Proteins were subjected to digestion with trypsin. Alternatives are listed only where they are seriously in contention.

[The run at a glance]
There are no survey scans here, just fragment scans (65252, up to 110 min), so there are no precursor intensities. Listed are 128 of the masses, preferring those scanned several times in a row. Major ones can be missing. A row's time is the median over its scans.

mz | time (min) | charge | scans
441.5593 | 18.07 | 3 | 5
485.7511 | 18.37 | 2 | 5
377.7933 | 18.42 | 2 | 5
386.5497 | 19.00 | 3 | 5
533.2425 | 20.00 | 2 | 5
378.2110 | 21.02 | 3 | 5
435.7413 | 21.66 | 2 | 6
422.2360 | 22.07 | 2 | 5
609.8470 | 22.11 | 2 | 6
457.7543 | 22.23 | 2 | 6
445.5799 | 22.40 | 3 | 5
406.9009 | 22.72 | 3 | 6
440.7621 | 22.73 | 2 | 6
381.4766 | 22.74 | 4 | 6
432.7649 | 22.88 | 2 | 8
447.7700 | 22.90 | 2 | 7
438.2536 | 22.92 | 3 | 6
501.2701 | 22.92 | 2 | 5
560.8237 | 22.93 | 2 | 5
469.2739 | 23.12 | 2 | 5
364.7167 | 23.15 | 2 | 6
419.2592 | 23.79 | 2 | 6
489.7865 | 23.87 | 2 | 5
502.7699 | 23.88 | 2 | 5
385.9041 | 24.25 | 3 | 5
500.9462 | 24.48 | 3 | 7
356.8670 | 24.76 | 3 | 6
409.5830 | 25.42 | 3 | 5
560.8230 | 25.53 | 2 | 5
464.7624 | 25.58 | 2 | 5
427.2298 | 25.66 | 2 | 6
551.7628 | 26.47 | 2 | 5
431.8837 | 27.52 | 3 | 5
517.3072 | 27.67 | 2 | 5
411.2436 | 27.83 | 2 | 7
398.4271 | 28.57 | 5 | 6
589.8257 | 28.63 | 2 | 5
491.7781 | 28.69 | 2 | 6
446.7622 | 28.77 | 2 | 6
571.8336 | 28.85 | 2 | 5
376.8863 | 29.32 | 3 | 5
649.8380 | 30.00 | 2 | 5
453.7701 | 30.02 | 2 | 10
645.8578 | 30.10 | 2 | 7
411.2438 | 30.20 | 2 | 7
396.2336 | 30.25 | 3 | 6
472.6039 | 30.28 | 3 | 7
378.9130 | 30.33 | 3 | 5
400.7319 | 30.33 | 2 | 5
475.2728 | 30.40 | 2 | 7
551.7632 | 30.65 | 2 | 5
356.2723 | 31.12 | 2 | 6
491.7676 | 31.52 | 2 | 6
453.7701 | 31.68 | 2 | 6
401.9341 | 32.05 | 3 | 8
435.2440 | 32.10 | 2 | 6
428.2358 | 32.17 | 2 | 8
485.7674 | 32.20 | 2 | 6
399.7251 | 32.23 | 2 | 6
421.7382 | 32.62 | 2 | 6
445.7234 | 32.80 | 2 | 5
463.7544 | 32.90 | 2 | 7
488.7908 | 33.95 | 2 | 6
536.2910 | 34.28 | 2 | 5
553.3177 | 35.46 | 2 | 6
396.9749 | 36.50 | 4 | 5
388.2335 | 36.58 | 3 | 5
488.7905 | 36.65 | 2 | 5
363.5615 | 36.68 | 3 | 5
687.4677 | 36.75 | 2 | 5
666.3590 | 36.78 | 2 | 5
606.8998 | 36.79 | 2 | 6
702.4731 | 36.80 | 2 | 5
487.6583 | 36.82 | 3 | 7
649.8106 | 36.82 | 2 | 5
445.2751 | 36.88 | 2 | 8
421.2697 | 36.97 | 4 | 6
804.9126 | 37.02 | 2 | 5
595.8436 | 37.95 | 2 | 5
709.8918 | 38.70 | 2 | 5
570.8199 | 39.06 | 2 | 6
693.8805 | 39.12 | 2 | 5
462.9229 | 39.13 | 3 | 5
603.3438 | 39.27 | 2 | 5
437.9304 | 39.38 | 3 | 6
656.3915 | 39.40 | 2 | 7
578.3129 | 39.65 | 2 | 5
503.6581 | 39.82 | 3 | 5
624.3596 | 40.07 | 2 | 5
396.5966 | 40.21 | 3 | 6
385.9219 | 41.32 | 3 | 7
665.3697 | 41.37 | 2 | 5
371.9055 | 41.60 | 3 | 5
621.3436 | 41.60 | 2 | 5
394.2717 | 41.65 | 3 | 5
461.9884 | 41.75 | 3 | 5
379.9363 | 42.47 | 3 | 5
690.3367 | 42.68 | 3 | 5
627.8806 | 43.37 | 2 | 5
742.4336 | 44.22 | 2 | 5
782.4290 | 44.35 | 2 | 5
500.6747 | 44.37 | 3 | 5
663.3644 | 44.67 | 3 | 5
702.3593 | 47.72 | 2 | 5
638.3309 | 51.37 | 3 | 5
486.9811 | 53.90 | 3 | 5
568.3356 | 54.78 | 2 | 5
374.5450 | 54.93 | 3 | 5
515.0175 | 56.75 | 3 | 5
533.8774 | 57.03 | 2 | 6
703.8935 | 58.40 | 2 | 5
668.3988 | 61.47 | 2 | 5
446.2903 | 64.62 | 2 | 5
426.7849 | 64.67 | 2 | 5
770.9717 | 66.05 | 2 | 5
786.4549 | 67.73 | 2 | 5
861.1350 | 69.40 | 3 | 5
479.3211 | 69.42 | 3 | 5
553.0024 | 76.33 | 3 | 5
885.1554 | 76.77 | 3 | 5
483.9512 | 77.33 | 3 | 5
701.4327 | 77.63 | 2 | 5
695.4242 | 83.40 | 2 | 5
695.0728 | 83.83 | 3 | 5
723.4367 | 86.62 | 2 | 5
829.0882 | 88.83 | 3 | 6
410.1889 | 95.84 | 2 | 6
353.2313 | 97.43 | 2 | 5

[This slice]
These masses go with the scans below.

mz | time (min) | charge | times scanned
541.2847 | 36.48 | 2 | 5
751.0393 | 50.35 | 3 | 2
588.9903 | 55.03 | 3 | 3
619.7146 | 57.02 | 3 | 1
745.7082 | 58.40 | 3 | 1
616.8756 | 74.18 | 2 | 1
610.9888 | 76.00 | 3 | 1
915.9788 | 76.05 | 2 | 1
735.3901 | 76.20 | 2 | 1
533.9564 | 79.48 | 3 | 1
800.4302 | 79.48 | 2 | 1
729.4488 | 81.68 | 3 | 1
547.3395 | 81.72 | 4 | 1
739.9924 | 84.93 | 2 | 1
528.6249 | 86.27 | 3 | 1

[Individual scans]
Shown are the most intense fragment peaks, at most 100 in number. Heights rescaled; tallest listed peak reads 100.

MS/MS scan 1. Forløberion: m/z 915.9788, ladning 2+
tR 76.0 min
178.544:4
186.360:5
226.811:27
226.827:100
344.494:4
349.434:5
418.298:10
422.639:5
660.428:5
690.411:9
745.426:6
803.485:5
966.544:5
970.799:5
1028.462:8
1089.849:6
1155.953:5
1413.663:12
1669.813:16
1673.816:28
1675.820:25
Top candidate: (tmtpro)-LGSQIYAMAGMQTR (confidence 90%)
Matched peaks: y9 1028.462, y13 1413.663, b1 418.298, b4 690.411, b5 803.485, b6 966.544

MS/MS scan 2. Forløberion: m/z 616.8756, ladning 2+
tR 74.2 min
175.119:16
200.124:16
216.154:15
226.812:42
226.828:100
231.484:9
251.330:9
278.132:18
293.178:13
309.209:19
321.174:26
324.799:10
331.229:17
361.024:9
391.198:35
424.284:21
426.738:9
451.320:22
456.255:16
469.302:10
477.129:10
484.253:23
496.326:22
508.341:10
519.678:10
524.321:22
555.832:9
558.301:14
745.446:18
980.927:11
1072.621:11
Top candidate: unassigned

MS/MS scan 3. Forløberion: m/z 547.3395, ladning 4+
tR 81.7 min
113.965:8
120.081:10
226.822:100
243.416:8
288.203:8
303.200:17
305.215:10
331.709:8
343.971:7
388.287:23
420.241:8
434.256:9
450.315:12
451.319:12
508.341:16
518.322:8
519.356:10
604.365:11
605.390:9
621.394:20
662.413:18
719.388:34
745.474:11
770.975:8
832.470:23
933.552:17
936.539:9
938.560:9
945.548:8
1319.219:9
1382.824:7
Top candidate: (tmtpro)-DIGELIFK(tmtpro)GPGK(tmtpro) (confidence 85%); (tmtpro)-DLGELIFK(tmtpro)GPGK(tmtpro) (confidence 15%)
Leucine and isoleucine cannot be told apart here.
Matched peaks, taking the likeliest candidate: y1 451.319, y2 508.341, y3 605.390, y3^2 303.200, y4 662.413, y4^2 331.709, y6^2 621.394, b1 420.241, b4 719.388, b5 832.470, b6 945.548, immonium F 120.081, whole tag 305.215

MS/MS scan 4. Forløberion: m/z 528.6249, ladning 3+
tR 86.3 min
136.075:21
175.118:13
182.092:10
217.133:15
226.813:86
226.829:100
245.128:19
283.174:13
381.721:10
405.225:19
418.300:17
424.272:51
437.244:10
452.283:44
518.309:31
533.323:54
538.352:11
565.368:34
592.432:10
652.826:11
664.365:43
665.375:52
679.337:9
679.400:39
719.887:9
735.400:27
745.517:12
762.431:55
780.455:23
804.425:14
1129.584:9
Top candidate: (tmtpro)-IDMASPFIVMR (confidence 99%)
Matched peaks: y1 175.118, y3 405.225, y4 518.309, y5 665.375, y6 762.431, y6^2 381.721, b1 418.300, b2 533.323, b3 664.365, b4 735.400, b5-18 804.425

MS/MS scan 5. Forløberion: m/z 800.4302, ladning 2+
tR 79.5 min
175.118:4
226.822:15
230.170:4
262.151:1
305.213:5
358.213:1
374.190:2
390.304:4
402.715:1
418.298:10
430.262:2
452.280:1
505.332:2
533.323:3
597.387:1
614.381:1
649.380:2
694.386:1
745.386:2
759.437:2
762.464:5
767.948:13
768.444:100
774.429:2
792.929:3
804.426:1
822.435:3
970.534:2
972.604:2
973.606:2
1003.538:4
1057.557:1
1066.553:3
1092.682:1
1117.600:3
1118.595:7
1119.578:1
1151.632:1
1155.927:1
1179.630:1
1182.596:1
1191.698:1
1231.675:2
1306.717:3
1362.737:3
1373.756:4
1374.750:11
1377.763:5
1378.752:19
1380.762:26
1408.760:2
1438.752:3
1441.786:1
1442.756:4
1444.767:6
Relative to scan 4, the neutral mass is about 15.99 Da heavier. Recurring here: that scan's b1, b2 and y1.
Top candidate: (tmtpro)-IDMASPFIVM(ox)R (confidence 90%)
Matched peaks: y1 175.118, b1 418.298, b2 533.323, b5 822.435, b7 1066.553, b8 1179.630, y9-64 1003.538, b5-18 804.426, a1 390.304, a2 505.332, whole tag 305.213

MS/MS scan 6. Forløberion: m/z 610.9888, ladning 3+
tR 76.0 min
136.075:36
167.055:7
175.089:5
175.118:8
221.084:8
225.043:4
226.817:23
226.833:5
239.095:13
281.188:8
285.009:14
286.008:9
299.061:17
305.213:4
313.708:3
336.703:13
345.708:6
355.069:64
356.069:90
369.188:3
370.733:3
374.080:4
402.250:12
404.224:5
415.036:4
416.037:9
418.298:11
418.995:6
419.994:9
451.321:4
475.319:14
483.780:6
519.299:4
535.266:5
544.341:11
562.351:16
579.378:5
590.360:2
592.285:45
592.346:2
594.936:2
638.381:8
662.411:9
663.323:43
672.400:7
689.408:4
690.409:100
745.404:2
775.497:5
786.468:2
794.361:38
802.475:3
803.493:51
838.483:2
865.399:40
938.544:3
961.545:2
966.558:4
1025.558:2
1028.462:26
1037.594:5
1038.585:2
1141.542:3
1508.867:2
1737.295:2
Same neutral mass as scan 1, at another charge and at about the same time. The peaks in common include that scan's b1, b4, b5, b6 and y9.
Top candidate: (tmtpro)-LGSQIYAMAGMQTR (confidence 99%)
Matched peaks: y1 175.118, y3 404.224, y4 535.266, y5 592.285, y6 663.323, y7 794.361, y8 865.399, y9 1028.462, y10 1141.542, b1 418.298, b2 475.319, b3 562.351, b4 690.409, b5 803.493, b6 966.558, b7 1037.594, b3-18 544.341, b4-18 672.400, b5-17 786.468, a4 662.411, a5 775.497, immonium Y 136.075, whole tag 305.213

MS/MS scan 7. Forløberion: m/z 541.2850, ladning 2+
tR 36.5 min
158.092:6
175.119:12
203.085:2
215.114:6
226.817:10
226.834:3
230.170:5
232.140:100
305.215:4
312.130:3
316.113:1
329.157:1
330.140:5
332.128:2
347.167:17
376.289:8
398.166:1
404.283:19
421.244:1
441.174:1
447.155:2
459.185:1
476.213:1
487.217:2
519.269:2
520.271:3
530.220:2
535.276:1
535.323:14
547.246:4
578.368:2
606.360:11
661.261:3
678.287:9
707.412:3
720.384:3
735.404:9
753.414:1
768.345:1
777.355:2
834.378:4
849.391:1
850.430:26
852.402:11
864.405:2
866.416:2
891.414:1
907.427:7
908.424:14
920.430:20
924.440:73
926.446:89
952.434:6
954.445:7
Top candidate: (tmtpro)-VMAEN(deam)GR (confidence 99%)
Matched peaks: y1 175.119, y2 232.140, y3 347.167, y4 476.213, y5 547.246, y6 678.287, b1 404.283, b2 535.323, b3 606.360, b4 735.404, b5 850.430, y1-17 158.092, y2-17 215.114, y3-18 329.157, y3-17 330.140, y4-17 459.185, y5-17 530.220, y6-17 661.261, a1 376.289, a3 578.368, a4 707.412, MA internal 203.085, AEN(deam) internal 316.113, MAE internal 332.128, MAEN(deam) internal 447.155, whole tag 305.215

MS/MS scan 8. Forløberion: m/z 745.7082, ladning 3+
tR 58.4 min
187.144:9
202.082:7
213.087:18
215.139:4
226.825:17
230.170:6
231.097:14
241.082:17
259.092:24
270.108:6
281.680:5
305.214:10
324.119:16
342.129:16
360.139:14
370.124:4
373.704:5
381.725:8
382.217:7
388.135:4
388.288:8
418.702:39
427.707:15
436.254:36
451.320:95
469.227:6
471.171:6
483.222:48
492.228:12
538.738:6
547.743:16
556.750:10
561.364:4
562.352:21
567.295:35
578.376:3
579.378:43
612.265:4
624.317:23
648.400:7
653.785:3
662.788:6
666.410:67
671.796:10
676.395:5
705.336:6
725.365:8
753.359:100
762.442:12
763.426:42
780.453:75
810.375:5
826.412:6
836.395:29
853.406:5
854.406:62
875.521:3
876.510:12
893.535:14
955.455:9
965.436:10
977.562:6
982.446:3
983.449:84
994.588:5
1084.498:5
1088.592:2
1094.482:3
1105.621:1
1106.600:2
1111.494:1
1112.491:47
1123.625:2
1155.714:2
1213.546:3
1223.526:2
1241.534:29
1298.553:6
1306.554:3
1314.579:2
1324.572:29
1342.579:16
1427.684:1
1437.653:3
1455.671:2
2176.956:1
Top candidate: (tmtpro)-MMGETEEETLNSQK(tmtpro) (confidence 99%)
Matched peaks: y1 451.320, y2 579.378, y3 666.410, y4 780.453, y5 893.535, y6 994.588, y7 1123.625, b1 436.254, b2 567.295, b3 624.317, b4 753.359, b5 854.406, b6 983.449, b7 1112.491, b8 1241.534, b9 1342.579, b10 1455.671, y2-18 561.364, y2-17 562.352, y2-17^2 281.680, y3-18 648.400, y4-18 762.442, y4-17 763.426, y4-18^2 381.725, y4-17^2 382.217, y5-18 875.521, y5-17 876.510, y6-17 977.562, y7-18 1105.621, y7-17 1106.600, b5-18 836.395, b6-18 965.436, b7-18 1094.482, b8-18 1223.526, b9-18 1324.572, b10-18 1437.653, a4 725.365, a5 826.412, a6 955.455, a7 1084.498, a8 1213.546, a9 1314.579, TL-28 internal 187.144, NS internal 202.082, ET-18 internal 213.087, TL internal 215.139, ET internal 231.097, EE-18 internal 241.082, EE internal 259.092, ETE-18 internal 342.129, ETE internal 360.139, EEE-18 internal 370.124, EEE internal 388.135, whole tag 305.214

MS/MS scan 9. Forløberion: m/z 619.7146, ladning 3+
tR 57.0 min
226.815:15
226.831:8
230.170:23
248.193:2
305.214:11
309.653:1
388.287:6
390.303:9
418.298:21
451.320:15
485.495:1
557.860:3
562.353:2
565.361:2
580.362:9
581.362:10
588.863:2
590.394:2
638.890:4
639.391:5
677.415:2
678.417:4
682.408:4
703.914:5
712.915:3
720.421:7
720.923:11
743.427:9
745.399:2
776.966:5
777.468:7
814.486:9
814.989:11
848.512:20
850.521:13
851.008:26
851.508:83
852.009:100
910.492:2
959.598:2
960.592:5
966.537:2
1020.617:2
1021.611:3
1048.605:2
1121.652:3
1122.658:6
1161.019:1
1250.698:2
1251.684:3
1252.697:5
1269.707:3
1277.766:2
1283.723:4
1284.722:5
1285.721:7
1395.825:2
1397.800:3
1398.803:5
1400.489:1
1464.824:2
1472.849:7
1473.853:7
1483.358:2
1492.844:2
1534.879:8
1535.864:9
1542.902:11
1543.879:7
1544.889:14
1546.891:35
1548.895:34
Top candidate: (tmtpro)-LYTK(tmtpro)YEK(tmtpro) (confidence 99%)
Matched peaks: y1 451.320, y2 580.362, y3 743.427, y5^2 638.890, y6^2 720.421, b1 418.298, b2 581.362, b3 682.408, b4^2 557.860, b5 1277.766, b5^2 639.391, b6^2 703.914, y2-18 562.353, a1 390.303, whole tag 305.214, y6^2 isotope 720.923

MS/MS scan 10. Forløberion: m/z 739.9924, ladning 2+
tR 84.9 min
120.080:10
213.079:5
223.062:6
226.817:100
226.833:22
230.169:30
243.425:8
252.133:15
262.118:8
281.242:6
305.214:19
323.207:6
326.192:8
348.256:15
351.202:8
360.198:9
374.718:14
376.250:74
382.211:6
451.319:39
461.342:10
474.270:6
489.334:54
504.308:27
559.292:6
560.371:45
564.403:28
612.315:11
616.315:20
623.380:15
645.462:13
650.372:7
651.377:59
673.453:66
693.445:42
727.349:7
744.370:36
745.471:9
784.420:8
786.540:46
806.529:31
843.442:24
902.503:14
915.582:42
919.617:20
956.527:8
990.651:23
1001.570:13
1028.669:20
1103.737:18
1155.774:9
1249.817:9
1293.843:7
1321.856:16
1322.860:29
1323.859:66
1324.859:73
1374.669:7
Top candidate: (tmtpro)-AIALIELK(tmtpro) (confidence 99%)
Matched peaks: y1 451.319, y2 564.403, y3 693.445, y4 806.529, y5 919.617, y6 990.651, y7 1103.737, b1 376.250, b2 489.334, b3 560.371, b4 673.453, b5 786.540, b6 915.582, b7 1028.669, a1 348.256, a2 461.342, a4 645.462, whole tag 305.214
Probably mixed in: (tmtpro)-AQFPPGVFNLVQGAGAAGGR [z=3] - y4 360.198, b2 504.308, y7 559.292, y8 616.315, b3 651.377, y9 744.370, y10 843.442, b6 902.503, y11 956.527, b7 1001.570

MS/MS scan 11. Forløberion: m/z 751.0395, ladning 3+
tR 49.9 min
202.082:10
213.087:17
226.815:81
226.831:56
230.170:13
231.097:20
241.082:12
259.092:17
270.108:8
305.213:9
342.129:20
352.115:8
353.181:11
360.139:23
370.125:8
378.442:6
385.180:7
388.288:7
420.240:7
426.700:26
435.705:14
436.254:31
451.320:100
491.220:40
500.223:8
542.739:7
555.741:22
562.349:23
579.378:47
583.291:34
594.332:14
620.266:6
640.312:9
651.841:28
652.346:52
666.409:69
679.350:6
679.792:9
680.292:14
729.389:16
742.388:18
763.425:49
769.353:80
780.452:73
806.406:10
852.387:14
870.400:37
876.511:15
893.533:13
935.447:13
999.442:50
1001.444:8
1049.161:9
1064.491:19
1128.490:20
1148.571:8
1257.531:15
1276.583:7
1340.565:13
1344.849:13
Compared with scan 8, the neutral mass is about 15.99 Da heavier. The peaks in common include scan 8's b1, y1, y2, y3, y4 and y5. Moved by the same mass: scan 8's b2 to 583.291, b3 to 640.312, b4 to 769.353, b5 to 870.400, b6 to 999.442.
Top candidate: (tmtpro)-MM(ox)GETEEETLNSQK(tmtpro) (confidence 95%)
Matched peaks: y1 451.320, y2 579.378, y3 666.409, y4 780.452, y5 893.533, y11^2 806.406, b1 436.254, b2 583.291, b3 640.312, b4 769.353, b5 870.400, b6 999.442, b7 1128.490, b8 1257.531, y2-17 562.349, y4-17 763.425, y5-17 876.511, b5-18 852.387, b6-64 935.447, b7-64 1064.491, b9-18 1340.565, NS internal 202.082, ET-18 internal 213.087, ET internal 231.097, EE-18 internal 241.082, EE internal 259.092, ETE-18 internal 342.129, ETE internal 360.139, whole tag 305.213

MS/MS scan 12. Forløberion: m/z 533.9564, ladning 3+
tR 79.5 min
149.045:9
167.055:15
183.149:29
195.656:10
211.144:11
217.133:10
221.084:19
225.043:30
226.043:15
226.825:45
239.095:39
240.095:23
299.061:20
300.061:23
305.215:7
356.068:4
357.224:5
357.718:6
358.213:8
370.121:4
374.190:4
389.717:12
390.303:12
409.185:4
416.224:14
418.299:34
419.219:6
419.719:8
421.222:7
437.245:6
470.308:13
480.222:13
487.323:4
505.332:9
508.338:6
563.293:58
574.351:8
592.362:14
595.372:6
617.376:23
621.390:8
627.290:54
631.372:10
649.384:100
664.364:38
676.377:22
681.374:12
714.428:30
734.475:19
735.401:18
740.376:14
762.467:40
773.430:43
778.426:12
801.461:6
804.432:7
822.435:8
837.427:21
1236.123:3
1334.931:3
Compared with scan 4, the neutral mass is about 15.99 Da heavier. Recurring here: scan 4's b1, b3 and b4. Moved by the same mass, divided by the ion's charge: that scan's y3 to 421.222, y5 to 681.374, y6 to 778.426, y6^2 to 389.717.
Top candidate: (tmtpro)-IDMASPFIVM(ox)R (confidence 99%)
Matched peaks: y3 421.222, y5 681.374, y6 778.426, y6^2 389.717, b1 418.299, b3 664.364, b4 735.401, b5 822.435, y3-64 357.224, y4-64 470.308, y5-64 617.376, y6-64 714.428, y6-64^2 357.718, y7-64 801.461, a1 390.303, a2 505.332, whole tag 305.215

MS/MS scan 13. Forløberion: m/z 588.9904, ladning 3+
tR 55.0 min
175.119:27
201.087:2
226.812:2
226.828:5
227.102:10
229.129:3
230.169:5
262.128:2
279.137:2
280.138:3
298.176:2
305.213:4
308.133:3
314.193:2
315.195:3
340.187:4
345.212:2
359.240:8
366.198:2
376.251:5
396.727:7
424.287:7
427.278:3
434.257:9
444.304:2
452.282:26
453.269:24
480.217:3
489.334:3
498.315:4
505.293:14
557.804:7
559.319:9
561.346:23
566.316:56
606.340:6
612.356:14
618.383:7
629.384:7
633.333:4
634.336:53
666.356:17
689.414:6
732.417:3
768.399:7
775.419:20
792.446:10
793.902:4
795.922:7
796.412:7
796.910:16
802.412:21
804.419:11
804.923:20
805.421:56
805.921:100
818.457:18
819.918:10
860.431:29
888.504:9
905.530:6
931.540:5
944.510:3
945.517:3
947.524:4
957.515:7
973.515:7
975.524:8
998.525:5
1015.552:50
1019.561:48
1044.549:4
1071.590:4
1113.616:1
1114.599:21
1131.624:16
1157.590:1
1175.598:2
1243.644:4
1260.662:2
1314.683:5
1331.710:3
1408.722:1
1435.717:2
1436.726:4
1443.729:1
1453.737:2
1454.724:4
Top candidate: (tmtpro)-EAEPEIYNAIRR (confidence 99%)
Matched peaks: y1 175.119, y3 444.304, y5 629.384, y5^2 315.195, y6 792.446, y6^2 396.727, y7 905.530, y7^2 453.269, y9 1131.624, y9^2 566.316, y10 1260.662, y11 1331.710, y11^2 666.356, b1 434.257, b2 505.293, b3 634.336, b5 860.431, b6 973.515, b11^2 795.922, y2-17 314.193, y3-17 427.278, y4-17 498.315, y5-17 612.356, y6-17 775.419, y7-17 888.504, y9-18 1113.616, y9-17 1114.599, y9-17^2 557.804, y10-17 1243.644, y11-17 1314.683, a3 606.340, a6 945.517, AE internal 201.087, EP internal 227.102, PEI internal 340.187, whole tag 305.213

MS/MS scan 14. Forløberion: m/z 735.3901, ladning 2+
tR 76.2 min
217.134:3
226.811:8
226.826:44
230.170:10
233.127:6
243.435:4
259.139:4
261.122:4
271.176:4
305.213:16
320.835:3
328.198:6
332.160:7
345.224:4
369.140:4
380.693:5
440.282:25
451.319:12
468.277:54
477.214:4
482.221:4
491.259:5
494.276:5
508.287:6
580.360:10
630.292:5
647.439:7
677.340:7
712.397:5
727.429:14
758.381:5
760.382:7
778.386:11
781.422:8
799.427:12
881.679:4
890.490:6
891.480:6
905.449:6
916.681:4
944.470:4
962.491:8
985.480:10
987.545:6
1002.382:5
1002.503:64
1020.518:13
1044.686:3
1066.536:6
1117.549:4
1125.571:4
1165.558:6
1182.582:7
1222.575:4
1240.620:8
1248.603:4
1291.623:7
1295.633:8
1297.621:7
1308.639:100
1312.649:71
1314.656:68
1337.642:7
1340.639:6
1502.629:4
Top candidate: (tmtpro)-YPFSYYGLR (confidence 99%)
Matched peaks: y3 345.224, y4 508.287, y6 758.381, y7 905.449, y8 1002.503, b1 468.277, b3 712.397, b4 799.427, b5 962.491, b7 1182.582, y2-17 271.176, y3-17 328.198, y4-17 491.259, y8-17 985.480, b4-18 781.422, a1 440.282, PFS internal 332.160, whole tag 305.213

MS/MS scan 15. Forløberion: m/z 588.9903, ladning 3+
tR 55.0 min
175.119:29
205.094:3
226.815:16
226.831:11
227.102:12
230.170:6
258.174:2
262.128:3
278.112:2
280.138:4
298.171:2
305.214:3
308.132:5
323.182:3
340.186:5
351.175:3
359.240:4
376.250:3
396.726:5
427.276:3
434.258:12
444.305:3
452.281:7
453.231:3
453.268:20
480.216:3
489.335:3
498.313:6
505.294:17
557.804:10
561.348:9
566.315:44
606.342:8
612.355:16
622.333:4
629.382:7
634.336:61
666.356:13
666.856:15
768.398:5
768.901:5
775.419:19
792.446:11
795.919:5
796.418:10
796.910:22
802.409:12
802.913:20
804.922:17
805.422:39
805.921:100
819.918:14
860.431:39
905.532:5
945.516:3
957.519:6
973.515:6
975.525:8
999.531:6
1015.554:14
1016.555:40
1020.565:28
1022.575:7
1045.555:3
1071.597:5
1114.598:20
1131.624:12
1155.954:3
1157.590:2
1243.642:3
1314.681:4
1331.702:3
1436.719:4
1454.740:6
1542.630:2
The same precursor as scan 13 and at about the same time. Shared peaks include that scan's y6, y6^2, y7, y7^2, y9, y9^2, y11 and y11^2.
Top candidate: (tmtpro)-EAEPEIYNAIRR (confidence 99%)
Matched peaks: y1 175.119, y3 444.305, y4^2 258.174, y5 629.382, y6 792.446, y6^2 396.726, y7 905.532, y7^2 453.268, y9 1131.624, y9^2 566.315, y11 1331.702, y11^2 666.356, b1 434.258, b2 505.294, b3 634.336, b5 860.431, b6 973.515, b11^2 795.919, y3-17 427.276, y4-17 498.313, y5-17 612.355, y6-17 775.419, y8-18 1016.555, y9-17 1114.598, y9-17^2 557.804, y10-17 1243.642, y11-17 1314.681, a3 606.342, a6 945.516, EP internal 227.102, YN internal 278.112, PEI internal 340.186, whole tag 305.214, y11^2 isotope 666.856

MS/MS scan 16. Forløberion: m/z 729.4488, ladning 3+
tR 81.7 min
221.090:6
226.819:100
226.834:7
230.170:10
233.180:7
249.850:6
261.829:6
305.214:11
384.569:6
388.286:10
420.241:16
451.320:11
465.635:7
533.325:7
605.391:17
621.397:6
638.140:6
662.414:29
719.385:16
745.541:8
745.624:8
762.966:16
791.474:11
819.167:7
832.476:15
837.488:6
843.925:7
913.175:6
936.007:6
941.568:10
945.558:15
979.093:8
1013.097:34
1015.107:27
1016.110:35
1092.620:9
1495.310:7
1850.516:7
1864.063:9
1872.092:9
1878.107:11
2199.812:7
Same neutral mass as scan 3, at another charge and at about the same time. Recurring here: scan 3's b1, b4, b5, b6, y1, y3, y4 and y6^2.
Top candidate: (tmtpro)-DIGELIFK(tmtpro)GPGK(tmtpro) (confidence 85%); (tmtpro)-DLGELIFK(tmtpro)GPGK(tmtpro) (confidence 15%)
Leucine and isoleucine cannot be told apart here.
Matched peaks, taking the likeliest candidate: y1 451.320, y3 605.391, y4 662.414, y6^2 621.397, b1 420.241, b2 533.325, b4 719.385, b5 832.476, b6 945.558, b7 1092.620, b8^2 762.966, b9^2 791.474, whole tag 305.214

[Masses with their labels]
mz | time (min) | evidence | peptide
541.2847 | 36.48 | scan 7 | (tmtpro)-VMAEN(deam)GR
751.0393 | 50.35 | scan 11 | (tmtpro)-MM(ox)GETEEETLNSQK(tmtpro)
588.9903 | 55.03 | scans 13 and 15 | (tmtpro)-EAEPEIYNAIRR
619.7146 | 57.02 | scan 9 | (tmtpro)-LYTK(tmtpro)YEK(tmtpro)
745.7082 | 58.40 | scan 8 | (tmtpro)-MMGETEEETLNSQK(tmtpro)
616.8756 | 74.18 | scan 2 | no label
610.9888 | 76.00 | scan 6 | (tmtpro)-LGSQIYAMAGMQTR
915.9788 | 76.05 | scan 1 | (tmtpro)-LGSQIYAMAGMQTR
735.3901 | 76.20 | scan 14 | (tmtpro)-YPFSYYGLR
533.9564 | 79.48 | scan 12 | (tmtpro)-IDMASPFIVM(ox)R
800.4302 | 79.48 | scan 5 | (tmtpro)-IDMASPFIVM(ox)R
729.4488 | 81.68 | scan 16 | (tmtpro)-DIGELIFK(tmtpro)GPGK(tmtpro)
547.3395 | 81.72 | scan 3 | (tmtpro)-DIGELIFK(tmtpro)GPGK(tmtpro)
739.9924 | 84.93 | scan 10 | (tmtpro)-AIALIELK(tmtpro)
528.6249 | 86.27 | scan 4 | (tmtpro)-IDMASPFIVMR